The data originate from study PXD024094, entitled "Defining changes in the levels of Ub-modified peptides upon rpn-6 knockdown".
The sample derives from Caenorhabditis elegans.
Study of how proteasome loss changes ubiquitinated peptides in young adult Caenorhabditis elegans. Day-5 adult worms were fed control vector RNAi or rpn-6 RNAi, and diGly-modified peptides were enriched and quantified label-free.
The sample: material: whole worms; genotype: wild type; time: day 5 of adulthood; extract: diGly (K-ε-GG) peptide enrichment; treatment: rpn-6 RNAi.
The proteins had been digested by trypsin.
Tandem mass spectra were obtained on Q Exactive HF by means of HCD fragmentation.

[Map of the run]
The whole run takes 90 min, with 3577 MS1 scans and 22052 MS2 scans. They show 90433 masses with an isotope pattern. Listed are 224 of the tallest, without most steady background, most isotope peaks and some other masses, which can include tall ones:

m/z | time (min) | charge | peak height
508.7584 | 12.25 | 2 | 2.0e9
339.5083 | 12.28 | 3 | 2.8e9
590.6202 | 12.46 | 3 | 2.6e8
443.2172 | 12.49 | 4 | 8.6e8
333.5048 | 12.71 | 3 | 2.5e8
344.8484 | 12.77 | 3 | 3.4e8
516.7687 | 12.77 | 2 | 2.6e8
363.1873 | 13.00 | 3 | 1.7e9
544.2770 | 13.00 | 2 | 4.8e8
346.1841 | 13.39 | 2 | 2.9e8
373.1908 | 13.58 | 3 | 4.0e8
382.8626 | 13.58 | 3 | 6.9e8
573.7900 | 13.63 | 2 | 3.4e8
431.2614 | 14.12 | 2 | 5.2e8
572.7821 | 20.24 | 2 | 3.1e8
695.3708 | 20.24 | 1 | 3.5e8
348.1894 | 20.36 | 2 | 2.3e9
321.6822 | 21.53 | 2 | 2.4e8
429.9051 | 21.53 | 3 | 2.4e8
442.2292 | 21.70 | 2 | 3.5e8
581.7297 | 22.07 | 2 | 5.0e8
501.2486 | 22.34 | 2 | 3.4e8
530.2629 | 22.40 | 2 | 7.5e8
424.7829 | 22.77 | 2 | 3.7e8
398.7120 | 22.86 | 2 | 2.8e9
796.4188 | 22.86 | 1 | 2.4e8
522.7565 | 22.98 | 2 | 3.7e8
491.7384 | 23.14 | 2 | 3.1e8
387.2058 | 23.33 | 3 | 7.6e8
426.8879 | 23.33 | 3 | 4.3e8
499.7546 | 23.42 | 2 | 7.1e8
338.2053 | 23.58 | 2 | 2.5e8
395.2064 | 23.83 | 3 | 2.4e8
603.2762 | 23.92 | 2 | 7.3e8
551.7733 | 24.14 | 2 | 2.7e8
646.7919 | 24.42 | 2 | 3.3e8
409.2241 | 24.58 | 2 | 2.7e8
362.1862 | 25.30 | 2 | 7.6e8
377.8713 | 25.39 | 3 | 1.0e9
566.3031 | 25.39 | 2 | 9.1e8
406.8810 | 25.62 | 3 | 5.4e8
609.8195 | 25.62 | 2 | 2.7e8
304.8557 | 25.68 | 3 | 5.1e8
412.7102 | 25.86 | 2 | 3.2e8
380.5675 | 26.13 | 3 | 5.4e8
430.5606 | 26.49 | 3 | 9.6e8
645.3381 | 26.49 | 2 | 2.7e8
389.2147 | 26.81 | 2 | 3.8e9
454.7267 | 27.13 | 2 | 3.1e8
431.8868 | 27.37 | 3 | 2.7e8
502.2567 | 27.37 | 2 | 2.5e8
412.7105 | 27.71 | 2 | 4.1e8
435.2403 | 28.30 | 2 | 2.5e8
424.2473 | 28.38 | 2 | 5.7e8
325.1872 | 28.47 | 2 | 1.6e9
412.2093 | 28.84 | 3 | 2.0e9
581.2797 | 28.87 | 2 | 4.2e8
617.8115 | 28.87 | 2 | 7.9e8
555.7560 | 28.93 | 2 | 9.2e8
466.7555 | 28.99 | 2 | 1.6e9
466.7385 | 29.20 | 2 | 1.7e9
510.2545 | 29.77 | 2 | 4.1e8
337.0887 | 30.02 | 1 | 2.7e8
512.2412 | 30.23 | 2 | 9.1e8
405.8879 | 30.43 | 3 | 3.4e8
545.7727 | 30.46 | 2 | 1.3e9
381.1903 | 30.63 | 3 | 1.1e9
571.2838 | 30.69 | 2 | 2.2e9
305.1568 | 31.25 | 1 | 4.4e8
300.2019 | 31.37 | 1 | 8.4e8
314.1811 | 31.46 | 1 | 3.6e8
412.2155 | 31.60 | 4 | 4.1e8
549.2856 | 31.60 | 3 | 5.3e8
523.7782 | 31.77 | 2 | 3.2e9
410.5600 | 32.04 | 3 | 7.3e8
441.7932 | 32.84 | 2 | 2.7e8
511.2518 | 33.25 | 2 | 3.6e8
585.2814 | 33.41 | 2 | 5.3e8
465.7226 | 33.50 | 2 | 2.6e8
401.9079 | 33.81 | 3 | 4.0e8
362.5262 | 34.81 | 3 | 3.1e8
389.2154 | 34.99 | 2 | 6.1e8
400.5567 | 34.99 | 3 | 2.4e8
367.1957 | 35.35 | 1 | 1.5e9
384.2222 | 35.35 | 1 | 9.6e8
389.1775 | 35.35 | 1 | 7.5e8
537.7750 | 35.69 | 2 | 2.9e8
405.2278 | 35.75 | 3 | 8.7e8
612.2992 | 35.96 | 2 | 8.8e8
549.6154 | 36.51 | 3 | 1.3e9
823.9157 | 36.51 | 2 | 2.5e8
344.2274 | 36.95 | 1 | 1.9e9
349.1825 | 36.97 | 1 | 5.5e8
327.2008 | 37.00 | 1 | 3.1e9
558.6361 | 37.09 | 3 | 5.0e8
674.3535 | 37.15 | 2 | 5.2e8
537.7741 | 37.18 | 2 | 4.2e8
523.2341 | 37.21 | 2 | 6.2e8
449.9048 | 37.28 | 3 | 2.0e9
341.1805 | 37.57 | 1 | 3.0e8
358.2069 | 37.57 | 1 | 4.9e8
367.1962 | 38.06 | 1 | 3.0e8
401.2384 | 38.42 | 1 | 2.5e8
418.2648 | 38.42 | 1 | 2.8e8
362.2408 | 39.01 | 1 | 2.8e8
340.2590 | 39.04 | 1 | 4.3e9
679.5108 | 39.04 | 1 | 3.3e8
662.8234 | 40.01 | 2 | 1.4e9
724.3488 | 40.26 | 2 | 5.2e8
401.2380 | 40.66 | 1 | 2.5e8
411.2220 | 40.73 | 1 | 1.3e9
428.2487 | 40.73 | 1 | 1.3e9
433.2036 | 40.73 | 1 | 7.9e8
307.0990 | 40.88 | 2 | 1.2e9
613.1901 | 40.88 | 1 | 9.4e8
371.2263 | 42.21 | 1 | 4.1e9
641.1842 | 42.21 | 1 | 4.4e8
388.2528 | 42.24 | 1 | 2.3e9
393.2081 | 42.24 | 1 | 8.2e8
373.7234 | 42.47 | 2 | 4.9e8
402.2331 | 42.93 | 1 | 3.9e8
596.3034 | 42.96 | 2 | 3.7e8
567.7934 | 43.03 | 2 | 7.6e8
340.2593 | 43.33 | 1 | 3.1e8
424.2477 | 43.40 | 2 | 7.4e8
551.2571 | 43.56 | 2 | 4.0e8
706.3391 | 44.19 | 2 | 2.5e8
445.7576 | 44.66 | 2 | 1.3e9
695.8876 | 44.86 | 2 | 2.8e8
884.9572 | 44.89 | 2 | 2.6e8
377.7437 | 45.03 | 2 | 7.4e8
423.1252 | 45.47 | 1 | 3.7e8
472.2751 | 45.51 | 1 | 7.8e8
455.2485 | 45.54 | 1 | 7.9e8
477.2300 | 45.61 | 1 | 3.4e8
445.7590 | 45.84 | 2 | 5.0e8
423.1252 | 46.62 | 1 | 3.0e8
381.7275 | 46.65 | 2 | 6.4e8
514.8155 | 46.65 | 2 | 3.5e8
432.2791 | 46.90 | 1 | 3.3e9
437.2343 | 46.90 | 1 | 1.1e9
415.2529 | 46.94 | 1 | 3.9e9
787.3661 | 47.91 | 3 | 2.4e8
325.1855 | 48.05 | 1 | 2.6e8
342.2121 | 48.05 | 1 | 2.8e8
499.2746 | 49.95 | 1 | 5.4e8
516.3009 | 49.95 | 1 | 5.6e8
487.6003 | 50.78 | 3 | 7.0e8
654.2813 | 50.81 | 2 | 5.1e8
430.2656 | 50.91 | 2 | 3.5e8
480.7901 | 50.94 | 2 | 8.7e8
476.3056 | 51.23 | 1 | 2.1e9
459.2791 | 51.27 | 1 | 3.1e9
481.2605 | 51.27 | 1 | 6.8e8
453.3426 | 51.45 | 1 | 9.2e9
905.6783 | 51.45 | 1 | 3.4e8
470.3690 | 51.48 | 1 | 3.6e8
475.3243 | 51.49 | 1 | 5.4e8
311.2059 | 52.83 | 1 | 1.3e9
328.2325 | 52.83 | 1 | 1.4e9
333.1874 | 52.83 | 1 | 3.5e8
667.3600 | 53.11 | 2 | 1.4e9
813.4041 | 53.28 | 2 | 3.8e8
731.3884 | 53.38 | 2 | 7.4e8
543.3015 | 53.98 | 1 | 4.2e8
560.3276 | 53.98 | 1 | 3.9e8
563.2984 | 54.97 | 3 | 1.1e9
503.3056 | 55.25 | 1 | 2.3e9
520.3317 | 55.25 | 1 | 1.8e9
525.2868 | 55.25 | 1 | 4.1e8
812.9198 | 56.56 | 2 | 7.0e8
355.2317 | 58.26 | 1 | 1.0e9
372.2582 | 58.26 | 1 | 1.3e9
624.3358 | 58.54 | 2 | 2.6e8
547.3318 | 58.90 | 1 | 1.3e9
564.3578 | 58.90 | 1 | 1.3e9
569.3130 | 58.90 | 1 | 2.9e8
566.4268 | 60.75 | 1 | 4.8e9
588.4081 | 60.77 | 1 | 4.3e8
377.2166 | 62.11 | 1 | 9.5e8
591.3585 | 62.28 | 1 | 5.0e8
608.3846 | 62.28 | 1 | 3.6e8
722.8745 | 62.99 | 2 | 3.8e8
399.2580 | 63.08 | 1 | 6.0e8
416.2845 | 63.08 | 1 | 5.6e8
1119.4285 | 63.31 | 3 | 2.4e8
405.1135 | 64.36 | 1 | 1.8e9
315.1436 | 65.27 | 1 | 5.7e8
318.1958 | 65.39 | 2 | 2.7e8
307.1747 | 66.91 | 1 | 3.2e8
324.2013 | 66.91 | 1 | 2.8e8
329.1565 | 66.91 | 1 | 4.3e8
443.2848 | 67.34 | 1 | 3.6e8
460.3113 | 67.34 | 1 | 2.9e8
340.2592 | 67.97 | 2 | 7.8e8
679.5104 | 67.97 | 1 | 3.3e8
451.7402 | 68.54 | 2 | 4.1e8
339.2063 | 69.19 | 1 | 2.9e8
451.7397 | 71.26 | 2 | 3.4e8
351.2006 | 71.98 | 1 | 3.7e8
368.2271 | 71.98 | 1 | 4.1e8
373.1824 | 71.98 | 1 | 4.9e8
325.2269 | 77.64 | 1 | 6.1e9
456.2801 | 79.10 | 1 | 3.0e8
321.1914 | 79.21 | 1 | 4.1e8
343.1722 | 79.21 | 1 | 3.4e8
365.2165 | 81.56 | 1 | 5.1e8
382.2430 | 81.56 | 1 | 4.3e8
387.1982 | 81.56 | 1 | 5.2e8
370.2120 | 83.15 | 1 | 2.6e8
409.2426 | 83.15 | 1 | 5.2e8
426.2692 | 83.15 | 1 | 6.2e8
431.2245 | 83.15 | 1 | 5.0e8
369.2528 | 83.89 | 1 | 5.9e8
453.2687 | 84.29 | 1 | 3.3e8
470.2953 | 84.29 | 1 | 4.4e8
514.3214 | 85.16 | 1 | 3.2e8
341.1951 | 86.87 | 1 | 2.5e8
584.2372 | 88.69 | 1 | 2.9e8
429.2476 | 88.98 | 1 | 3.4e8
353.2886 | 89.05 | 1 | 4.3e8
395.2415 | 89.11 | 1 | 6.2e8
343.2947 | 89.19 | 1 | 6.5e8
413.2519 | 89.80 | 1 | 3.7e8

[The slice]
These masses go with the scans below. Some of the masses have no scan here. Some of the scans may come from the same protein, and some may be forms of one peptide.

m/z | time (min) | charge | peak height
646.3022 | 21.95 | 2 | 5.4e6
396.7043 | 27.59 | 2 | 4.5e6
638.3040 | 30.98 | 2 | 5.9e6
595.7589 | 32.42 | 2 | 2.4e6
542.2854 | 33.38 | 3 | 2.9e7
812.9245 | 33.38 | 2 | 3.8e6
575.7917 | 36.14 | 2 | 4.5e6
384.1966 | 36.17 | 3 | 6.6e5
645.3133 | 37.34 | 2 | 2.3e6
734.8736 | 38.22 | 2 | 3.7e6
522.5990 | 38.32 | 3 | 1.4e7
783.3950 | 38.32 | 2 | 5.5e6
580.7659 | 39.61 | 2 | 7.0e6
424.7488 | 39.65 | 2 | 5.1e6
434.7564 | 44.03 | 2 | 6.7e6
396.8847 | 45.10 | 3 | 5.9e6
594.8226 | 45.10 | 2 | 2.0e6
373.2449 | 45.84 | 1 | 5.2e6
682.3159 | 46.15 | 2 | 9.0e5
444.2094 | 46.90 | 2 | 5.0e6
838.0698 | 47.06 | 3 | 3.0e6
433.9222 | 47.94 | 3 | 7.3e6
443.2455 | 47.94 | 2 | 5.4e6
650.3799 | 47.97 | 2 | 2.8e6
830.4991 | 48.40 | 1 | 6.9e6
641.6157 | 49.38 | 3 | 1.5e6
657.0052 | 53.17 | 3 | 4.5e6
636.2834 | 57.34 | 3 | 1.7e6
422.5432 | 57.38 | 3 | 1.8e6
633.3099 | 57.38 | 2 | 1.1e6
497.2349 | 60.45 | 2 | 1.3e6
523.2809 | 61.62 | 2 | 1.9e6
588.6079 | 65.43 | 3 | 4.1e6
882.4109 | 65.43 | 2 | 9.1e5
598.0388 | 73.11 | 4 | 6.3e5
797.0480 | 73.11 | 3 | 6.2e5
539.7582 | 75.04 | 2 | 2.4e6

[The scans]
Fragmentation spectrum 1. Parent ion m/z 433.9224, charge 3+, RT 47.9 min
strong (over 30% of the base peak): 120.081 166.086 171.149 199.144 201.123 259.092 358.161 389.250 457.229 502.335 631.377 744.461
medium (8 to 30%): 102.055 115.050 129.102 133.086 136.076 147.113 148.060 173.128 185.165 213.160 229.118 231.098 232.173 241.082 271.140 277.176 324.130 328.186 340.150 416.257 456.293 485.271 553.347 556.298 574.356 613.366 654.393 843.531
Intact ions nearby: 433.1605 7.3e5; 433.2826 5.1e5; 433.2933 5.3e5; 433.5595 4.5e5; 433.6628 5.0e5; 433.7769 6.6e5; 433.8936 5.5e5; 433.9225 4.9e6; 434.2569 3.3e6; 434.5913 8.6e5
Fragment matches: immonium E (102.055) | y1-H2O+ (129.102) | y1+ (147.113) | a2+ (171.149) | internal VI-CO (185.165) | b2+ (199.144) | internal VE-CO (201.123) | internal VI (213.160) | internal VE (229.118) | internal EE-CO (231.098) | internal EE-H2O (241.082) | internal EE (259.092) | b3+ (328.186) | internal VEE-H2O (340.150) | internal VEE (358.161) | y2+ (389.250) | b4+ (457.229) | internal ELK(gg) (485.271) | y3+ (502.335) | b5+ (556.298) | y4-H2O+ (613.366) | y4+ (631.377) | y5+ (744.461) | y6+ (843.531)
Rank 1: VVEEVIELK(gg)K (99%)
From: Ribosome-binding protein 1 (tcc-1, Q9GRZ9)

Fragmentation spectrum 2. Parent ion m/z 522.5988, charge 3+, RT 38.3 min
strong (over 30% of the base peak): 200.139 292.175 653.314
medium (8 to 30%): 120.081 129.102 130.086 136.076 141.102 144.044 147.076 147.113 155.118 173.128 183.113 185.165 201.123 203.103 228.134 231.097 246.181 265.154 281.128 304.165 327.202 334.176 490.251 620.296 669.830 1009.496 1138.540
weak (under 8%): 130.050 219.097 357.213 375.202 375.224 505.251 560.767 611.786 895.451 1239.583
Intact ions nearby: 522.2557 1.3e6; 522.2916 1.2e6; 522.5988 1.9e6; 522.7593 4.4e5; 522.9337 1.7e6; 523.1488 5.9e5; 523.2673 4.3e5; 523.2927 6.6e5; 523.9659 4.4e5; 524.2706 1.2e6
Fragment matches: y1-H2O+ (129.102) | y1-NH3+ (130.086) | immonium Y (136.076) | y1+ (147.113) | internal VT-CO (173.128) | internal VT-H2O (183.113) | a2+ (200.139) | internal VT (201.123) | internal TE-CO (203.103) | b2+ (228.134) | internal TE (231.097) | y2+ (246.181) | b3+ (327.202) | y3-H2O+ (357.213) | y3+ (375.224) | y4+ (490.251) | y7++ (505.251) | y8-H2O++ (560.767) | y9-NH3++ (611.786) | y9++ (620.296) | y5+ (653.314) | y10++ (669.830) | y6+ (895.451) | y7+ (1009.496) | y8+ (1138.540) | y9+ (1239.583)
Rank 1: NLVTENK(gg)YDEVK (99%)
From: Hepatocyte growth factor-regulated tyrosine kinase substrate (hgrs-1, Q17796)

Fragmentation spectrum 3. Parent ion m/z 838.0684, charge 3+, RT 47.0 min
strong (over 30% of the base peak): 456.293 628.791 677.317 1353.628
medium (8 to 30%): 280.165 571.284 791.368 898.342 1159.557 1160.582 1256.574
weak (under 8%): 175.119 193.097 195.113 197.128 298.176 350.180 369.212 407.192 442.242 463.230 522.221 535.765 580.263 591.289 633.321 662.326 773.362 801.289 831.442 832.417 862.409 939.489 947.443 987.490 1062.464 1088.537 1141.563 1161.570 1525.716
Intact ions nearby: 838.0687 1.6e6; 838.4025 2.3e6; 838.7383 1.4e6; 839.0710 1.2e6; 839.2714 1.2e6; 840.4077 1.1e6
Fragment matches: y1+ (175.119) | a2+ (193.097) | internal PP (195.113) | internal PV (197.128) | internal PVT-H2O (280.165) | internal PVT (298.176) | internal PVTA (369.212) | internal PPPD (407.192) | internal K(gg)GAA (442.242) | y4+ (456.293) | b3+ (463.230) | internal PPPDD (522.221) | b10-H2O++ (535.765) | b11-H2O++ (571.284) | y11++ (580.263) | b5+ (591.289) | y12++ (628.791) | b6+ (662.326) | y13++ (677.317) | b7-H2O+ (773.362) | b7+ (791.368) | y8+ (832.417) | y9+ (947.443) | b9+ (987.490) | y10+ (1062.464) | b10+ (1088.537) | b11-H2O+ (1141.563) | y12+ (1256.574) | y13+ (1353.628) | y15+ (1525.716)
Rank 1: GYK(gg)GAAEPVTAPPPDDSSSDPLAR (99%)
From: Hepatocyte growth factor-regulated tyrosine kinase substrate (hgrs-1, Q17796)

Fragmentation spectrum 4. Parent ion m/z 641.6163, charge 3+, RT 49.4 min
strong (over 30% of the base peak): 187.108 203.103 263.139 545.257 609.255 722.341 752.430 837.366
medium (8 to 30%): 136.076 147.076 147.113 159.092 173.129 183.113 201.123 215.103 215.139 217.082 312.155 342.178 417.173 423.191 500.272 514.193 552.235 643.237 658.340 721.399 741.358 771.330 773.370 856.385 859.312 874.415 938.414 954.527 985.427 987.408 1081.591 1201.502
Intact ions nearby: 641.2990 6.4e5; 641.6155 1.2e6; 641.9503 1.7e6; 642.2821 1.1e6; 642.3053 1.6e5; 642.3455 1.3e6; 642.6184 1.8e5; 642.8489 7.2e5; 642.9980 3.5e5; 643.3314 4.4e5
Fragment matches: y1+ (147.113) | immonium W (159.092) | a2+ (187.108) | b2+ (215.103) | internal TD (217.082) | y3+ (423.191) | internal PWDD (514.193) | y5-CH4SO+ (545.257) | y4+ (552.235) | y5+ (609.255) | internal PWDDE (643.237) | y6-CH4SO+ (658.340) | y6+ (722.341) | b6+ (741.358) | y7-CH4SO+ (773.370) | y7+ (837.366) | b7+ (856.385) | y8-CH4SO+ (874.415) | y8+ (938.414) | b8+ (985.427) | b10+ (1201.502)
Rank 1: DVKPWDDETDLGEM(ox)EK (99%)
From: Probable elongation factor 1-beta/1-delta 2 (eef-1B.2, Q9U2H9) (or a close relative)

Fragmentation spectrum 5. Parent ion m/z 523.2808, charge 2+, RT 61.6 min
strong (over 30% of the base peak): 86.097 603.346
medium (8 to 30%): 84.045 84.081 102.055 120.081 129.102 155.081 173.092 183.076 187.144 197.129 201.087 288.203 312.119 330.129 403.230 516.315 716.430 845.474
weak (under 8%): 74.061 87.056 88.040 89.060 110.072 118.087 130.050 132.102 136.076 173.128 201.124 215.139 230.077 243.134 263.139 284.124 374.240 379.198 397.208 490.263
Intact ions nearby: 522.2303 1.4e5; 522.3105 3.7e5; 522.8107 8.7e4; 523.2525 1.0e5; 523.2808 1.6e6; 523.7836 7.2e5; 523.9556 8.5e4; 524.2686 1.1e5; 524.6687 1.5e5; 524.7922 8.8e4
Fragment matches: immonium E-H2O (84.045) | immonium L/I (86.097) | immonium D (88.040) | a1+ (102.055) | y1+ (132.102) | a2+ (173.092) | internal IS-CO (173.128) | b2-H2O+ (183.076) | b2+ (201.087) | internal IS (201.124) | internal EI-CO (215.139) | internal EI (243.134) | y2+ (288.203) | b3-H2O+ (312.119) | b3+ (330.129) | y3+ (403.230) | y4+ (516.315) | y5+ (603.346) | y6+ (716.430) | y7+ (845.474)
Rank 1: EAEISLDRL (99%)
From: Protein unc-87 (unc-87, P37806)

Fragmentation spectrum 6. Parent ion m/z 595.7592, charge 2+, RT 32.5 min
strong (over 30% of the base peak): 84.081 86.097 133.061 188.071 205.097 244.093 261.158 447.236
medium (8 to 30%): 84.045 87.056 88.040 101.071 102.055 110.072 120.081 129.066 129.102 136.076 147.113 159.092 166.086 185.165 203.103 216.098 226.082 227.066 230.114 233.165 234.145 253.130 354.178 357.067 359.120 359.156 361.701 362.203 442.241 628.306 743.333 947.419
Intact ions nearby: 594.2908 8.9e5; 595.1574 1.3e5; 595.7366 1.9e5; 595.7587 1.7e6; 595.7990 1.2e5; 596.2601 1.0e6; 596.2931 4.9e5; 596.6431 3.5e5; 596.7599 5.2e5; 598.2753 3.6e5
Fragment matches: immonium E-H2O (84.045) | a1+ (88.040) | immonium Q (101.071) | immonium E (102.055) | immonium W (159.092) | y1+ (205.097) | a2+ (216.098) | b2-H2O+ (226.082) | b2-NH3+ (227.066) | b2+ (244.093) | b3+ (359.120) | internal AQK(gg) (442.241) | y2+ (447.236) | y7+ (947.419)
Rank 1: DQDGEAQK(gg)W (99%)
From: Ribosome-binding protein 1 (tcc-1, Q9GRZ9)

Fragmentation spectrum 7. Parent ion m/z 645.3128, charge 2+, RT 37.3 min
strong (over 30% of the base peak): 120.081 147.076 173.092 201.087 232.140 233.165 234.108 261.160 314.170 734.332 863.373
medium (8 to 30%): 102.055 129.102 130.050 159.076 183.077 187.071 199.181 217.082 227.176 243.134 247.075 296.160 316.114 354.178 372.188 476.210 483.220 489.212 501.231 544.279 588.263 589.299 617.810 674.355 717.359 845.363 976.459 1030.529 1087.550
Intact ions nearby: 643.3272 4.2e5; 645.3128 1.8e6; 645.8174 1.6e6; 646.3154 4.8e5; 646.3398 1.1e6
Fragment matches: a1+ (102.055) | y1-NH3+ (130.050) | y1+ (147.076) | a2+ (173.092) | b2-H2O+ (183.077) | internal LL-CO (199.181) | b2+ (201.087) | y2-NH3+ (217.082) | internal LL (227.176) | y2+ (234.108) | internal LE (243.134) | b3-H2O+ (296.160) | b3+ (314.170) | internal EK(gg)-H2O (354.178) | internal EK(gg) (372.188) | internal EK(gg)E-H2O (483.220) | internal EK(gg)E (501.231) | internal K(gg)EES (588.263) | y5+ (734.332) | y6-H2O+ (845.363) | y6+ (863.373) | y7+ (976.459)
Rank 1: EALLEK(gg)EESQ (99%)
From: PSP proline-rich domain-containing protein (sftb-2, O16997)

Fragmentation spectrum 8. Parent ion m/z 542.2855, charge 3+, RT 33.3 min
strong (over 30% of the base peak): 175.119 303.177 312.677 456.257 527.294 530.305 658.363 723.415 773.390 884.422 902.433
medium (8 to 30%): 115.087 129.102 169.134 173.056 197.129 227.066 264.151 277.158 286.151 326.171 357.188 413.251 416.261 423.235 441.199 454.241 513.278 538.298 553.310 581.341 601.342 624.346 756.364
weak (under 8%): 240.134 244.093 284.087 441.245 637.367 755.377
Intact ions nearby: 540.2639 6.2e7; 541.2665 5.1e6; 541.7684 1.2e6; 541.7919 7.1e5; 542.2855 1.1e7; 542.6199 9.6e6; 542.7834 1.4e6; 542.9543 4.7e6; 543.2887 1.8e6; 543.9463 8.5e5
Fragment matches: internal PV-CO (169.134) | internal DG (173.056) | y1+ (175.119) | internal PV (197.129) | internal DGA (244.093) | b4++ (264.151) | y2-NH3+ (286.151) | y2+ (303.177) | b5++ (312.677) | internal PVE (326.171) | b2+ (357.188) | internal K(gg)VA (413.251) | y3+ (416.261) | internal PVED (441.199) | b3+ (456.257) | y4-NH3+ (513.278) | b4+ (527.294) | y4+ (530.305) | y5+ (601.342) | b5+ (624.346) | y6+ (658.363) | b6+ (723.415) | y7-H2O+ (755.377) | y7-NH3+ (756.364) | y7+ (773.390) | y8-H2O+ (884.422) | y8+ (902.433)
Rank 1: NK(gg)VAPVEDGANIQR (99%)
From: Major facilitator superfamily (MFS) profile domain-containing protein (spin-1, O01927)

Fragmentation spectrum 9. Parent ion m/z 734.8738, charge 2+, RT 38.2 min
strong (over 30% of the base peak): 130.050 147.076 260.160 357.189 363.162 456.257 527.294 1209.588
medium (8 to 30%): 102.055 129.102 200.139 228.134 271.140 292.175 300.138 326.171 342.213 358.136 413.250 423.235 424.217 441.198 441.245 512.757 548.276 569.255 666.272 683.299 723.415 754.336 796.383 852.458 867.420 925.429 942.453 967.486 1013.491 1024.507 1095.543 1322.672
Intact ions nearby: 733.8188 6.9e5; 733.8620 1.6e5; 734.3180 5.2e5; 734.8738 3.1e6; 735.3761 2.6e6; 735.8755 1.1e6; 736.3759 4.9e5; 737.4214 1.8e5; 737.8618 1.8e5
Relative to scan 8, this peptide measures about 156.10 Da lighter. The peaks in common include scan 8's b2+, b3+, b4+ and b6+. Shifted by that mass: scan 8's y2+ to 147.076 (y1+ here), y3+ to 260.160 (y2+ here).
Fragment matches: immonium E (102.055) | y1-NH3+ (130.050) | y1+ (147.076) | internal NI-CO (200.139) | internal NI (228.134) | y2+ (260.160) | internal PVE (326.171) | internal K(gg)V (342.213) | b2+ (357.189) | internal DGAN (358.136) | internal K(gg)VA (413.250) | internal PVED (441.198) | b3+ (456.257) | b9++ (512.757) | b4+ (527.294) | b10++ (548.276) | internal PVEDGA (569.255) | b6+ (723.415) | b7+ (852.458) | y9-NH3+ (925.429) | y9+ (942.453) | b8+ (967.486) | y10+ (1013.491) | b9+ (1024.507) | b10+ (1095.543) | b11+ (1209.588) | b12+ (1322.672)
Rank 1: NK(gg)VAPVEDGANIQ (99%)
From: Major facilitator superfamily (MFS) profile domain-containing protein (spin-1, O01927)

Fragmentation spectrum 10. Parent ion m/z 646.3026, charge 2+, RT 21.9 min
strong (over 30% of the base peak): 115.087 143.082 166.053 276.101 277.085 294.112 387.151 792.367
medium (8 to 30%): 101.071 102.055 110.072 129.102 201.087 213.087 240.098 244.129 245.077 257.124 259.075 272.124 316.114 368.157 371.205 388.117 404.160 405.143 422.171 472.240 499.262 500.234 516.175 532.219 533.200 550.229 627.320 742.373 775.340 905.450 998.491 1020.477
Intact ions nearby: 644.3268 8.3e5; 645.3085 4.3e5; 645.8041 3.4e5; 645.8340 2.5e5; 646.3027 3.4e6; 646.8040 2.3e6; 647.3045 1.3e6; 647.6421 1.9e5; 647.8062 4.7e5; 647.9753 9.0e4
Fragment matches: immonium Q (101.071) | immonium E (102.055) | a2+ (115.087) | b2+ (143.082) | y1+ (166.053) | internal AE (201.087) | a3+ (244.129) | internal ED (245.077) | internal QQ (257.124) | b3+ (272.124) | y2-H2O+ (276.101) | y2-NH3+ (277.085) | y2+ (294.112) | internal AED (316.114) | internal K(gg)Q (371.205) | b4+ (387.151) | y3-H2O+ (404.160) | y3-NH3+ (405.143) | y3+ (422.171) | a5+ (472.240) | internal K(gg)QQ (499.262) | b5+ (500.234) | y4-H2O+ (532.219) | y4-NH3+ (533.200) | y4+ (550.229) | internal K(gg)QQQ (627.320) | b6+ (742.373) | y5-NH3+ (775.340) | y5+ (792.367) | y6+ (905.450) | b8+ (998.491) | y7+ (1020.477)
Rank 1: AAEDLK(gg)QQQM(ox) (99%)
From: Troponin I 4 (tni-4, O44572) (or a close relative)

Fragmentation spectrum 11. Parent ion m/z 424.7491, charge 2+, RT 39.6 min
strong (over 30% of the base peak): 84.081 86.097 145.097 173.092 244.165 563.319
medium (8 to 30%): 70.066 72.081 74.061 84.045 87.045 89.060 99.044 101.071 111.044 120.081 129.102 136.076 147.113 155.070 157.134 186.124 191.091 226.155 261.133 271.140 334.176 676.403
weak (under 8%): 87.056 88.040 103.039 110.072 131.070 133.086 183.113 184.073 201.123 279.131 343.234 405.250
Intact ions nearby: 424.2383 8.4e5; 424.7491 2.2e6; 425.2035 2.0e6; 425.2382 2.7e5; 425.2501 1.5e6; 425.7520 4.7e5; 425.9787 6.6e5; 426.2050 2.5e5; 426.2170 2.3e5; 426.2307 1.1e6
Fragment matches: immonium P (70.066) | immonium V (72.081) | a1+ (74.061) | immonium K-NH3 (84.081) | immonium L/I (86.097) | y1-H2O+ (129.102) | immonium Y (136.076) | a2+ (145.097) | y1+ (147.113) | b2+ (173.092) | y2-H2O+ (226.155) | y2+ (244.165) | internal IGY (334.176) | y3+ (343.234) | y5+ (563.319) | y6+ (676.403)
Rank 1: TAIGYVPK (99%)
From: Phosphoenolpyruvate carboxykinase [GTP] (pck-1, O44906)

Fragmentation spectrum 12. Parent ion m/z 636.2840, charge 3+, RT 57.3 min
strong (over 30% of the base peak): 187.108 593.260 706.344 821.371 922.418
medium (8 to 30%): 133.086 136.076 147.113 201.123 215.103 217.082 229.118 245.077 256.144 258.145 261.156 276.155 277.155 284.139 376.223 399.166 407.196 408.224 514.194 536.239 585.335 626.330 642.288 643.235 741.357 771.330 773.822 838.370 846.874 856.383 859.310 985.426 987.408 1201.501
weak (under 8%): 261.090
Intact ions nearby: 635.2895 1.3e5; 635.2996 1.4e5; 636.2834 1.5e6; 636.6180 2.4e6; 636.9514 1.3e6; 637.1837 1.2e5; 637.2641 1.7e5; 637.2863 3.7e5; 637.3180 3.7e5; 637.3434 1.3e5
Against scan 4, the neutral mass is about 16.00 Da lighter. Shared peaks include scan 4's b2+, b6+, b7+, b8+, b10+ and y1+. Moved by the same mass: scan 4's y3+ to 407.196, y4+ to 536.239, y5+ to 593.260, y6+ to 706.344, y7+ to 821.371.
Fragment matches: y1+ (147.113) | a2+ (187.108) | internal DL-CO (201.123) | b2+ (215.103) | internal TD (217.082) | internal DL (229.118) | internal DE (245.077) | internal PW-CO (256.144) | y2-H2O+ (258.145) | internal EM (261.090) | y2+ (276.155) | internal PW (284.139) | internal PWD (399.166) | y3+ (407.196) | internal PWDD (514.194) | y4+ (536.239) | y5+ (593.260) | b5+ (626.330) | internal PWDDE (643.235) | y6+ (706.344) | b6+ (741.357) | y13-H2O++ (773.822) | y7+ (821.371) | b7-H2O+ (838.370) | y14++ (846.874) | b7+ (856.383) | y8+ (922.418) | b8+ (985.426) | b10+ (1201.501)
Rank 1: DVKPWDDETDLGEMEK (99%)
From: Probable elongation factor 1-beta/1-delta 2 (eef-1B.2, Q9U2H9) (or a close relative)

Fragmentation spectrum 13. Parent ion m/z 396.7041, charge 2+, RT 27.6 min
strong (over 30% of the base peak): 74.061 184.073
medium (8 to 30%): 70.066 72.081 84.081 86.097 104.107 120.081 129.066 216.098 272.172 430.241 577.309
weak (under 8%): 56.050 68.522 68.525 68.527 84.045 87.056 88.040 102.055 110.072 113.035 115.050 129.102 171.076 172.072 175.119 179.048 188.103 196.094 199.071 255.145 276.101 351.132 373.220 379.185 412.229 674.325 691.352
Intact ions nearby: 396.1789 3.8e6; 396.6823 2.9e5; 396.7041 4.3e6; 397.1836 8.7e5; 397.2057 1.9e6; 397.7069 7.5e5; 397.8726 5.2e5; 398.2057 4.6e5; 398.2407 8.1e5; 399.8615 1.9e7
Fragment matches: immonium P (70.066) | a1+ (74.061) | immonium N (87.056) | immonium F (120.081) | y1+ (175.119) | a2+ (188.103) | b2-NH3+ (199.071) | b2+ (216.098) | y2-NH3+ (255.145) | y2+ (272.172) | y3+ (373.220) | y4-H2O+ (412.229) | y4+ (430.241) | y5+ (577.309) | y6-NH3+ (674.325) | y6+ (691.352)
Rank 1: TNFGTPR (99%)
From: Protein unc-87 (unc-87, P37806)

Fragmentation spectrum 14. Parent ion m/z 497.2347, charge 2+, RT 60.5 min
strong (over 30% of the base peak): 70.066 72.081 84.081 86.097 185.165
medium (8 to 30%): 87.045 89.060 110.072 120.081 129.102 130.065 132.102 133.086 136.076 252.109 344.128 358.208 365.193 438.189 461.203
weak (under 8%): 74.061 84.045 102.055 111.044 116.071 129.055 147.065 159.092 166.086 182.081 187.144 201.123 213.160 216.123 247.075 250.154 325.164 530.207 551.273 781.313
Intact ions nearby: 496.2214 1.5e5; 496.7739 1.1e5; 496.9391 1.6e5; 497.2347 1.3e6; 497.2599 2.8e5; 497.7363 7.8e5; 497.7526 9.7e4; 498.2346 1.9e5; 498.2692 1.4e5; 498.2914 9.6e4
Fragment matches: none made
Rank 1: no confident match

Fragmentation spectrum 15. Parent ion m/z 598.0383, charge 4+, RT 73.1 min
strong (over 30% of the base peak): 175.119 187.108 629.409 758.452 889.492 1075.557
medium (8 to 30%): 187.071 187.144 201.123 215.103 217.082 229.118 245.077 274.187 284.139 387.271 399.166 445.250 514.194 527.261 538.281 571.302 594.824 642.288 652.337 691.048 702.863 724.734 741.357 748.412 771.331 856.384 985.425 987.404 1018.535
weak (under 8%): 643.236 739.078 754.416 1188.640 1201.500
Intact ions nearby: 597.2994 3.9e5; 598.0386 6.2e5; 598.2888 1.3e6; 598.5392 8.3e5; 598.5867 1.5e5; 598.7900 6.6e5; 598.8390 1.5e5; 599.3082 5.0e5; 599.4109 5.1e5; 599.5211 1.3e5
Compared with scan 12, this peptide measures about 482.29 Da heavier. Recurring here: that scan's b2+, b6+, b7+, b8+ and b10+. Shifted by that mass: scan 12's y1+ to 629.409 (y4+ here), y2+ to 758.452 (y5+ here), y3+ to 889.492 (y6+ here), y4+ to 1018.535 (y7+ here), y5+ to 1075.557 (y8+ here).
Fragment matches: y1+ (175.119) | internal GE (187.071) | a2+ (187.108) | internal DL-CO (201.123) | b2+ (215.103) | internal TD (217.082) | internal DL (229.118) | internal DE (245.077) | y2+ (274.187) | internal PW (284.139) | y3+ (387.271) | internal PWD (399.166) | y6++ (445.250) | internal PWDD (514.194) | internal KPWD (527.261) | y8++ (538.281) | y9++ (594.824) | y4+ (629.409) | internal PWDDE (643.236) | y10++ (652.337) | y11++ (702.863) | b6+ (741.357) | y5+ (758.452) | b7+ (856.384) | y6+ (889.492) | b8+ (985.425) | y7+ (1018.535) | y8+ (1075.557) | y9+ (1188.640) | b10+ (1201.500)
Rank 1: DVKPWDDETDLGEMEK(gg)LVR (99%)
From: Probable elongation factor 1-beta/1-delta 2 (eef-1B.2, Q9U2H9) (or a close relative)

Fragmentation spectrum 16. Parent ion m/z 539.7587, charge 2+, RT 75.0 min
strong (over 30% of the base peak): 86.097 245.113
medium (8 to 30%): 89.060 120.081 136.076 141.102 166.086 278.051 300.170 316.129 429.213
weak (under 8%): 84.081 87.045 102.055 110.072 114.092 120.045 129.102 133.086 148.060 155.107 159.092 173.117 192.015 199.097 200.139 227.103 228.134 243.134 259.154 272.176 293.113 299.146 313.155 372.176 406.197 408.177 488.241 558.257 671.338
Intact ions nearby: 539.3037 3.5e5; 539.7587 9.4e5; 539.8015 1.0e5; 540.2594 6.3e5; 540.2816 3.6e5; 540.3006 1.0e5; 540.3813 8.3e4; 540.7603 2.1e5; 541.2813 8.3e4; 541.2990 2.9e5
Fragment matches: immonium L/I (86.097) | immonium E (102.055) | immonium Y (136.076) | y1+ (148.060) | immonium W (159.092) | y2-H2O+ (227.103) | internal EL (243.134) | y2+ (245.113) | a2+ (272.176) | internal EY (293.113) | b2+ (300.170) | internal WE (316.129) | internal ELE (372.176) | internal LEY (406.197) | y3+ (408.177) | b3+ (429.213) | internal WELE (558.257) | b5+ (671.338)
Rank 1: IWELEYPE (95%)
From: Protein unc-87 (unc-87, P37806)

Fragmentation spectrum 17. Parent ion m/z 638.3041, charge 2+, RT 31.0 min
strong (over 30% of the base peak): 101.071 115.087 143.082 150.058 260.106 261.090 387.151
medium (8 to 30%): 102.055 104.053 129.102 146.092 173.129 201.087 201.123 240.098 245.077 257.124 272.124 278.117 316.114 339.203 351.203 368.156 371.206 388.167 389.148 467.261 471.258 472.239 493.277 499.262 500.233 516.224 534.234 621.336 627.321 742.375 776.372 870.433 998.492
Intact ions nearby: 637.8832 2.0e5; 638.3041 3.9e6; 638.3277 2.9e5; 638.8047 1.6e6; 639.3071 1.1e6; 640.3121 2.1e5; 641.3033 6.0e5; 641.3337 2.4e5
Relative to scan 10, the neutral mass is about 16.00 Da lighter. Recurring here: that scan's b2+, b3+, b4+, b5+, b6+ and b8+. Shifted by that mass: scan 10's y1+ to 150.058, y2+ to 278.117, y4+ to 534.234, y5+ to 776.372.
Fragment matches: immonium Q (101.071) | immonium E (102.055) | immonium M (104.053) | a2+ (115.087) | b2+ (143.082) | y1+ (150.058) | internal AE (201.087) | internal ED (245.077) | internal QQ (257.124) | y2-H2O+ (260.106) | y2-NH3+ (261.090) | b3+ (272.124) | y2+ (278.117) | internal AED (316.114) | internal K(gg)Q (371.206) | b4+ (387.151) | y3-H2O+ (388.167) | y3-NH3+ (389.148) | internal DLK(gg) (471.258) | a5+ (472.239) | internal K(gg)QQ (499.262) | b5+ (500.233) | y4-H2O+ (516.224) | y4+ (534.234) | internal K(gg)QQQ (627.321) | b6+ (742.375) | y5+ (776.372) | b7+ (870.433) | b8+ (998.492)
Rank 1: AAEDLK(gg)QQQM (99%)
From: Troponin I 4 (tni-4, O44572) (or a close relative)

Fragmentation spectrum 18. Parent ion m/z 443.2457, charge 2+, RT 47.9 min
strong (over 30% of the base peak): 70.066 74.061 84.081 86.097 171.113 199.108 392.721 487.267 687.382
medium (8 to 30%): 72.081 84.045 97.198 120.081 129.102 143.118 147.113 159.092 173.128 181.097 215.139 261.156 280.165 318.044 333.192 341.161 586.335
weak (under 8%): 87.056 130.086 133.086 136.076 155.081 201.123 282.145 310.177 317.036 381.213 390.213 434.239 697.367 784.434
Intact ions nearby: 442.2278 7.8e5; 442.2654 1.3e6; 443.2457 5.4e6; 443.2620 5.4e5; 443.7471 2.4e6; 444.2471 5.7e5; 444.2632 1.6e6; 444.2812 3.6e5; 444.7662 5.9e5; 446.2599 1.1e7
Fragment matches: immonium P (70.066) | immonium V (72.081) | a1+ (74.061) | immonium K-NH3 (84.081) | y1-H2O+ (129.102) | y1-NH3+ (130.086) | y1+ (147.113) | internal PG (155.081) | immonium W (159.092) | a2+ (171.113) | internal TV-CO (173.128) | b2-H2O+ (181.097) | b2+ (199.108) | internal TV (201.123) | b3-H2O+ (282.145) | y2+ (333.192) | internal PGW (341.161) | b4-H2O+ (381.213) | y3+ (390.213) | y7++ (392.721) | parent-H2O++ (434.239) | y4+ (487.267) | y5+ (586.335) | y6+ (687.382) | y7+ (784.434)
Rank 1: TPTVPGWK (99%)
From: Phosphoenolpyruvate carboxykinase [GTP] (pck-1, O44906)

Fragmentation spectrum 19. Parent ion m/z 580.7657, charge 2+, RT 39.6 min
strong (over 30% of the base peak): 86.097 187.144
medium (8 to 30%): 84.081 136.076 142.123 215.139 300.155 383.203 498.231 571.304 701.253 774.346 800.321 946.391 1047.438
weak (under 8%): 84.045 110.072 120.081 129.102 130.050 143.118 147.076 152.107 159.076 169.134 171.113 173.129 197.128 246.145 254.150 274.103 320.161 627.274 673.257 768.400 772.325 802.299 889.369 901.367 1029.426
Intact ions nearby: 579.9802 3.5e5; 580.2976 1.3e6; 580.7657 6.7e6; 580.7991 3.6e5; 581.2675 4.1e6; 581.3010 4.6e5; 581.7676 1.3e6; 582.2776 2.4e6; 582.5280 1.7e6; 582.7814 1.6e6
Fragment matches: immonium E-H2O (84.045) | immonium L/I (86.097) | immonium H (110.072) | immonium F (120.081) | y1-NH3+ (130.050) | y1+ (147.076) | internal TG (159.076) | a2+ (187.144) | b2-H2O+ (197.128) | b2+ (215.139) | y2+ (246.145) | b3-H2O+ (254.150) | internal TGD (274.103) | y3+ (383.203) | y4+ (498.231) | y5+ (627.274) | y6+ (774.346) | y7+ (889.369) | y8+ (946.391) | y9-H2O+ (1029.426) | y9+ (1047.438)
Rank 1: ITGDFEDHVQ (99%)
From: Probable elongation factor 1-beta/1-delta 2 (eef-1B.2, Q9U2H9) (or a close relative)

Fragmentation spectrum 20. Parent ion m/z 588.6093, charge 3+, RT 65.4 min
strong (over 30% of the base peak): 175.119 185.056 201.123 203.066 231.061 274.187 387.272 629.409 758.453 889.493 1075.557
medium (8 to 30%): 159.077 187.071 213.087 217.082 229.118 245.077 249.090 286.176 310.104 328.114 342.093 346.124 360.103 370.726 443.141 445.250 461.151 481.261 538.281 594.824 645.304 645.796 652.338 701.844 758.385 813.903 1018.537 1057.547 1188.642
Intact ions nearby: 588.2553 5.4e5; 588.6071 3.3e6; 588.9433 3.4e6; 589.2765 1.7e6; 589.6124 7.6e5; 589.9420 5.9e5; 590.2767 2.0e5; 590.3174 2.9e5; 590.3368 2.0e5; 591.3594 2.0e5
Relative to scan 15, the neutral mass is about 625.32 Da lighter. Recurring here: that scan's y6+, y6++, y7+, y8+, y8++, y9+, y9++ and y10++. Moved by the same mass: that scan's b7+ to 231.061 (b2+ here), b8+ to 360.103 (b3+ here).
Fragment matches: internal GE-CO (159.077) | y1+ (175.119) | internal GE (187.071) | internal DL-CO (201.123) | a2+ (203.066) | internal TD (217.082) | internal DL (229.118) | b2+ (231.061) | internal DE (245.077) | y2+ (274.187) | internal DET-H2O (328.114) | b3-H2O+ (342.093) | internal DET (346.124) | b3+ (360.103) | y5-H2O++ (370.726) | y3+ (387.272) | b4-H2O+ (443.141) | y6++ (445.250) | b4+ (461.151) | y8++ (538.281) | y9++ (594.824) | y4+ (629.409) | y10++ (652.338) | y12-H2O++ (758.385) | y5+ (758.453) | y6+ (889.493) | y7+ (1018.537) | y8-H2O+ (1057.547) | y8+ (1075.557) | y9+ (1188.642)
Rank 1: DDETDLGEMEK(gg)LVR (99%)
From: Probable elongation factor 1-beta/1-delta 2 (eef-1B.2, Q9U2H9) (or a close relative)

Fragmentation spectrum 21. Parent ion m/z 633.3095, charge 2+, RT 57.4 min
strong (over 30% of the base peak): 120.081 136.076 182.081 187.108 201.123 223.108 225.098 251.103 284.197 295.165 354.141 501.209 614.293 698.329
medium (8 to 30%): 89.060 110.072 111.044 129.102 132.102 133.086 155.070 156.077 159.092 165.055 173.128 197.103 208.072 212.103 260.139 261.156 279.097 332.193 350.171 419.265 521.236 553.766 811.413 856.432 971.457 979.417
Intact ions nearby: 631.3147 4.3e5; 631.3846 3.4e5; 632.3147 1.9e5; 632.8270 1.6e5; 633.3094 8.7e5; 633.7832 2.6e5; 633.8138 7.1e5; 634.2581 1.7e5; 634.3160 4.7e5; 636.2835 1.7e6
Fragment matches: immonium H (110.072) | immonium F (120.081) | y1+ (132.102) | immonium Y (136.076) | a2+ (197.103) | b2+ (225.098) | internal DY-CO (251.103) | internal DY (279.097) | y2+ (295.165) | b3+ (354.141) | b4+ (501.209) | internal K(gg)DY (521.236) | b5+ (614.293) | b6+ (856.432) | b7+ (971.457)
Rank 1: SHEFIK(gg)DYL (99%)
From: Innexin-2 (inx-2, Q9U3K5)

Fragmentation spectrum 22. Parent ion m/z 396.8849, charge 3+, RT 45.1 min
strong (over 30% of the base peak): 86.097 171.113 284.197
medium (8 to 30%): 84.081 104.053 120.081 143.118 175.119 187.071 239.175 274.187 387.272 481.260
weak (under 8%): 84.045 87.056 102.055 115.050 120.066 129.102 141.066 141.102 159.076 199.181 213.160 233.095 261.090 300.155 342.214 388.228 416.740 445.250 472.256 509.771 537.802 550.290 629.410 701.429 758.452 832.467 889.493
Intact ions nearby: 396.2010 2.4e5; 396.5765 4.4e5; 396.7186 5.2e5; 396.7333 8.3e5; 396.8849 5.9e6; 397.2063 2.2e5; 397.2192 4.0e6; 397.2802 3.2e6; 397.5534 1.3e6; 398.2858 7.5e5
Relative to scan 20, the neutral mass is about 575.17 Da lighter. The peaks in common include that scan's y1+, y2+, y3+, y4+, y5+, y6+ and y6++.
Fragment matches: immonium E-H2O (84.045) | immonium L/I (86.097) | immonium E (102.055) | immonium M (104.053) | a2+ (143.118) | internal GE-CO (159.076) | b2+ (171.113) | y1+ (175.119) | internal GE (187.071) | internal LV (213.160) | internal EM-CO (233.095) | internal EM (261.090) | y2+ (274.187) | b3+ (300.155) | y3+ (387.272) | y6++ (445.250) | y7++ (509.771) | y4+ (629.410) | y5+ (758.452) | y6+ (889.493)
Rank 1: LGEMEK(gg)LVR (99%)
From: Probable elongation factor 1-beta/1-delta 2 (eef-1B.2, Q9U2H9) (or a close relative)

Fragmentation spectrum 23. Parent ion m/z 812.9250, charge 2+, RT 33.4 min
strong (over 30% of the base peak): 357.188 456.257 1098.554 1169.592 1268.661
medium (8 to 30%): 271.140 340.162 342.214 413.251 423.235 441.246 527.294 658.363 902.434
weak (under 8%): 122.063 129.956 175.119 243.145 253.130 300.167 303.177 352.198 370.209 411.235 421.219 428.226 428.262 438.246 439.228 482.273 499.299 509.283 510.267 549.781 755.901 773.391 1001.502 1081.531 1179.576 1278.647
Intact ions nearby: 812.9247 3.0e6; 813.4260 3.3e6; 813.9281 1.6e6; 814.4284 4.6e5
The same neutral mass as scan 8, at another charge and at about the same time. Shared peaks include scan 8's b2+, b3+, b4+, y1+, y2+, y6+, y7+ and y8+.
Fragment matches: y1+ (175.119) | y2+ (303.177) | b2-NH3+ (340.162) | internal K(gg)V (342.214) | b2+ (357.188) | internal K(gg)VA (413.251) | a3+ (428.262) | b3-H2O+ (438.246) | b3-NH3+ (439.228) | b3+ (456.257) | a4+ (499.299) | b4-H2O+ (509.283) | b4-NH3+ (510.267) | b4+ (527.294) | y10++ (549.781) | y6+ (658.363) | y13++ (755.901) | y7+ (773.391) | y8+ (902.434) | y9+ (1001.502) | y10-NH3+ (1081.531) | y10+ (1098.554) | y11+ (1169.592) | y12+ (1268.661)
Rank 1: NK(gg)VAPVEDGANIQR (99%)
From: Major facilitator superfamily (MFS) profile domain-containing protein (spin-1, O01927)

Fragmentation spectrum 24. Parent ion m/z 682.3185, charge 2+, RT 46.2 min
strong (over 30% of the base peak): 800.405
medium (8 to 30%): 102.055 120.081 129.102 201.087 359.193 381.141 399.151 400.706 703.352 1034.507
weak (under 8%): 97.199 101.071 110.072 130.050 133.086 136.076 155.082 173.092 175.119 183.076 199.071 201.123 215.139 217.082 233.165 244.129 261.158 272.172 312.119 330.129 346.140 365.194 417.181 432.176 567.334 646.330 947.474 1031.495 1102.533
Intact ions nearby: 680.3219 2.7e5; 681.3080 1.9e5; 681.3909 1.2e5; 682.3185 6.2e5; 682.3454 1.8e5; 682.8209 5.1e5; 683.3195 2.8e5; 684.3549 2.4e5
Fragment matches: a1+ (102.055) | immonium F (120.081) | immonium Y (136.076) | internal PG (155.082) | a2+ (173.092) | y1+ (175.119) | b2-H2O+ (183.076) | internal ES-H2O (199.071) | b2+ (201.087) | internal ES (217.082) | y2+ (272.172) | b3-H2O+ (312.119) | b3+ (330.129) | b4-H2O+ (399.151) | y7++ (400.706) | y5+ (646.330) | y6+ (703.352) | y7+ (800.405) | y8+ (947.474) | y9+ (1034.507)
Rank 1: EAESFPGPNYPR (99%)
From: Glutathione S-transferase omega (C02D5.4, D7SFI3)

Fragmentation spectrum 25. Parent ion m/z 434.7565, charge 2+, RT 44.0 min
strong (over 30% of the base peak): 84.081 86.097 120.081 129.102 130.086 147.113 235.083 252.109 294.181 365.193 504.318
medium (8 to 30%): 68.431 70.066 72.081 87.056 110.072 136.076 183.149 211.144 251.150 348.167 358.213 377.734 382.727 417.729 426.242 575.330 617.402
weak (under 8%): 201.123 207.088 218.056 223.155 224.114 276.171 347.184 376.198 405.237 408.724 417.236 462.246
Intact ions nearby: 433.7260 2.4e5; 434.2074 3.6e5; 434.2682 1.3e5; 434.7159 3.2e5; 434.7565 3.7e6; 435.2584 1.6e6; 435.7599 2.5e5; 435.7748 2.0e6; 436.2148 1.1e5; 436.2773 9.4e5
Fragment matches: immonium P (70.066) | immonium K-NH3 (84.081) | immonium L/I (86.097) | a1+ (87.056) | immonium H (110.072) | immonium F (120.081) | y1-H2O+ (129.102) | y1-NH3+ (130.086) | y1+ (147.113) | internal IP-CO (183.149) | internal IP (211.144) | internal HI-CO (223.155) | a2+ (224.114) | b2-NH3+ (235.083) | internal HI (251.150) | b2+ (252.109) | y2-H2O+ (276.171) | y2+ (294.181) | b3-H2O+ (347.184) | b3-NH3+ (348.167) | internal PIF (358.213) | b3+ (365.193) | y6++ (377.734) | parent-NH3++ (426.242) | b4+ (462.246) | y4+ (504.318) | b5+ (575.330) | y5+ (617.402)
Rank 1: NHIPIFK (99%)
From: Phosphoenolpyruvate carboxykinase [GTP] (pck-1, O44906)

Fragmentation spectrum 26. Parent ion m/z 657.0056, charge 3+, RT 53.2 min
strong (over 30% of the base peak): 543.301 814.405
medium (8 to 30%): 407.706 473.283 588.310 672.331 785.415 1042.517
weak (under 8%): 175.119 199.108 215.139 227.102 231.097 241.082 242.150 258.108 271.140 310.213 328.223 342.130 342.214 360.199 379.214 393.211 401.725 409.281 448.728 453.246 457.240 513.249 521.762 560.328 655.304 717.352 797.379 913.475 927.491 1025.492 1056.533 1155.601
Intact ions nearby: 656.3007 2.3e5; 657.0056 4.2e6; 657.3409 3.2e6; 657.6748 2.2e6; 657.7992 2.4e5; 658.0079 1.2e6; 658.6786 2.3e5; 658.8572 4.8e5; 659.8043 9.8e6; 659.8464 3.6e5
Fragment matches: y1+ (175.119) | internal PE-CO (199.108) | internal PE (227.102) | internal LQ (242.150) | internal QE (258.108) | internal PED (342.130) | b2+ (342.214) | y3+ (360.199) | b6++ (393.211) | y7++ (407.706) | b7-NH3++ (448.728) | b7++ (457.240) | y4+ (473.283) | b8-NH3++ (513.249) | b8++ (521.762) | y5+ (588.310) | b5-NH3+ (655.304) | b5+ (672.331) | y6+ (717.352) | b6+ (785.415) | y7-NH3+ (797.379) | y7+ (814.405) | b7+ (913.475) | y8+ (927.491) | b8-NH3+ (1025.492) | b8+ (1042.517) | y9+ (1056.533) | b9+ (1155.601)
Rank 1: VK(gg)SENLQEIPEDIANR (99%)
From: Protein unc-87 (unc-87, P37806)

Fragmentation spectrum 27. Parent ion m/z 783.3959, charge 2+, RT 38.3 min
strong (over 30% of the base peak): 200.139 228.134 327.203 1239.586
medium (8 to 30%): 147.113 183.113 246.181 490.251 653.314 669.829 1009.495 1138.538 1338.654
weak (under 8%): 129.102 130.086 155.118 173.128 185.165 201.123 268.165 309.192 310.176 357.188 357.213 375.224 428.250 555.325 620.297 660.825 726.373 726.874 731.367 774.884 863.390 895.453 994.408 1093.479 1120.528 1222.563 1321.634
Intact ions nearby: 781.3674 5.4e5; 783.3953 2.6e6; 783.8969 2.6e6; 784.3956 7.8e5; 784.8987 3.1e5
The same neutral mass as scan 2, at another charge and at about the same time. Shared peaks include scan 2's y4+, y5+, y6+, y7+, y8+, y9+, y9++ and y10++.
Fragment matches: y1-H2O+ (129.102) | y1-NH3+ (130.086) | y1+ (147.113) | internal VT-CO (173.128) | internal VT-H2O (183.113) | a2+ (200.139) | internal VT (201.123) | b2+ (228.134) | y2+ (246.181) | b3-H2O+ (309.192) | b3-NH3+ (310.176) | b3+ (327.203) | internal NK(gg) (357.188) | y3-H2O+ (357.213) | y3+ (375.224) | b4+ (428.250) | y4+ (490.251) | y9++ (620.297) | y5+ (653.314) | y10-H2O++ (660.825) | y10++ (669.829) | y11++ (726.373) | y11++ 13C (726.874) | parent-NH3++ (774.884) | y6+ (895.453) | y7+ (1009.495) | y8-H2O+ (1120.528) | y8+ (1138.538) | y9-NH3+ (1222.563) | y9+ (1239.586) | y10-NH3+ (1321.634) | y10+ (1338.654)
Rank 1: NLVTENK(gg)YDEVK (99%)
From: Hepatocyte growth factor-regulated tyrosine kinase substrate (hgrs-1, Q17796)

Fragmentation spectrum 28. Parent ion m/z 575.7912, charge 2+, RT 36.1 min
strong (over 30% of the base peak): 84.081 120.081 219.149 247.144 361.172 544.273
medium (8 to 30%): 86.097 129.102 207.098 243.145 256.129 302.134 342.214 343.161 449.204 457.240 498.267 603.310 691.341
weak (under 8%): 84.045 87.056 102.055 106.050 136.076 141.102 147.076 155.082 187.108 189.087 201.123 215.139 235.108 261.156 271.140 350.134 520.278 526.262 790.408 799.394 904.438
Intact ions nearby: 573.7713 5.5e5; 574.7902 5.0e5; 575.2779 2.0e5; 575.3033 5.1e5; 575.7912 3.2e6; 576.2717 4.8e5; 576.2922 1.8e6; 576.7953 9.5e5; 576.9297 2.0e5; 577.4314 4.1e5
Fragment matches: y1+ (106.050) | immonium F (120.081) | internal PG (155.082) | y2-H2O+ (189.087) | y2+ (207.098) | a2+ (219.149) | internal FS (235.108) | b2+ (247.144) | internal PGT (256.129) | internal SDV (302.134) | internal VK(gg) (342.214) | y4-H2O+ (343.161) | internal FSD (350.134) | y4+ (361.172) | b4+ (449.204) | internal DVK(gg) (457.240) | internal K(gg)PGT (498.267) | y9++ (526.262) | internal SDVK(gg) (544.273) | y5+ (603.310) | b6+ (790.408) | y7-H2O+ (799.394) | y8+ (904.438)
Rank 1: VFSDVK(gg)PGTS (99%)
From: Probable elongation factor 1-beta/1-delta 2 (eef-1B.2, Q9U2H9)

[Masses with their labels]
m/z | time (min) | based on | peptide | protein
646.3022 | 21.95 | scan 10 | AAEDLK(gg)QQQM(ox) | tni-4 (or a close relative)
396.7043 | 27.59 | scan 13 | TNFGTPR | unc-87
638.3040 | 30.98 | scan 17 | AAEDLK(gg)QQQM | tni-4 (or a close relative)
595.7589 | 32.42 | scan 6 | DQDGEAQK(gg)W | tcc-1
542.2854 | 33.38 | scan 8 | NK(gg)VAPVEDGANIQR | spin-1
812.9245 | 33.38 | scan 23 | NK(gg)VAPVEDGANIQR | spin-1
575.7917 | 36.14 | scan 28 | VFSDVK(gg)PGTS | eef-1B.2
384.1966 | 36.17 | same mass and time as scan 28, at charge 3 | VFSDVK(gg)PGTS | eef-1B.2
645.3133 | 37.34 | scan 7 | EALLEK(gg)EESQ | sftb-2
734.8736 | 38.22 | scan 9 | NK(gg)VAPVEDGANIQ | spin-1
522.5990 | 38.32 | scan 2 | NLVTENK(gg)YDEVK | hgrs-1
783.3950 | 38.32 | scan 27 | NLVTENK(gg)YDEVK | hgrs-1
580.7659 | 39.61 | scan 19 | ITGDFEDHVQ | eef-1B.2 (or a close relative)
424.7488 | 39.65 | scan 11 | TAIGYVPK | pck-1
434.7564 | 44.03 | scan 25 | NHIPIFK | pck-1
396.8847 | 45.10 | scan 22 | LGEMEK(gg)LVR | eef-1B.2 (or a close relative)
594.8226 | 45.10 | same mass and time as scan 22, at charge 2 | LGEMEK(gg)LVR | eef-1B.2 (or a close relative)
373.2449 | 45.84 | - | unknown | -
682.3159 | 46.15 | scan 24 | EAESFPGPNYPR | C02D5.4
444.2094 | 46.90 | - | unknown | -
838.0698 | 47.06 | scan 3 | GYK(gg)GAAEPVTAPPPDDSSSDPLAR | hgrs-1
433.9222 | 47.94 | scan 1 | VVEEVIELK(gg)K | tcc-1
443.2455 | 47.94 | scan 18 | TPTVPGWK | pck-1
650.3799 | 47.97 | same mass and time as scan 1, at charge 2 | VVEEVIELK(gg)K | tcc-1
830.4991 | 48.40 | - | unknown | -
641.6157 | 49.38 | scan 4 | DVKPWDDETDLGEM(ox)EK | eef-1B.2 (or a close relative)
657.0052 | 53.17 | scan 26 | VK(gg)SENLQEIPEDIANR | unc-87
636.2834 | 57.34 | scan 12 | DVKPWDDETDLGEMEK | eef-1B.2 (or a close relative)
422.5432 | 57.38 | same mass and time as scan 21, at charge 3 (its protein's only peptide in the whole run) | SHEFIK(gg)DYL | inx-2 (rests on one peptide)
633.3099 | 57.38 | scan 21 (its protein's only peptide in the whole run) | SHEFIK(gg)DYL | inx-2 (rests on one peptide)
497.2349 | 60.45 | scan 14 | unknown | -
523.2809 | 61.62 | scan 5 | EAEISLDRL | unc-87
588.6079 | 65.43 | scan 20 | DDETDLGEMEK(gg)LVR | eef-1B.2 (or a close relative)
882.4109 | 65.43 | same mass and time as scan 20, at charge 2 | DDETDLGEMEK(gg)LVR | eef-1B.2 (or a close relative)
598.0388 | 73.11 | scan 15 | DVKPWDDETDLGEMEK(gg)LVR | eef-1B.2 (or a close relative)
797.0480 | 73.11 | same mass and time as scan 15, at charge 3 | DVKPWDDETDLGEMEK(gg)LVR | eef-1B.2 (or a close relative)
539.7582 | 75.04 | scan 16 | IWELEYPE | unc-87

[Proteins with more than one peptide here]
- Scans 1 and 6: 2 peptides of Ribosome-binding protein 1 (tcc-1, Q9GRZ9). These scans cover residues 387-395 and 486-495 of its 676 residues.
- Scans 2, 3 and 27: 2 peptides of Hepatocyte growth factor-regulated tyrosine kinase substrate (hgrs-1, Q17796). These scans cover residues 91-102 and 295-318 of its 729 residues.
- Scans 4, 12, 15, 19, 20, 22 and 28: 6 peptides of Probable elongation factor 1-beta/1-delta 2 (eef-1B.2, Q9U2H9). These scans cover residues 33-42, 182-200 and 244-253 of its 263 residues. 5 of the peptides could also come from a close relative.
- Scans 5, 13, 16 and 26: 4 peptides of Protein unc-87 (unc-87, P37806). These scans cover residues 253-259, 265-280 and 549-565 of its 565 residues.
- Scans 8, 9 and 23: 2 peptides of Major facilitator superfamily (MFS) profile domain-containing protein (spin-1, O01927). These scans cover residues 4-17 of its 531 residues.
- Scans 11, 18 and 25: 3 peptides of Phosphoenolpyruvate carboxykinase [GTP] (pck-1, O44906). These scans cover residues 28-34, 315-322 and 582-589 of its 651 residues.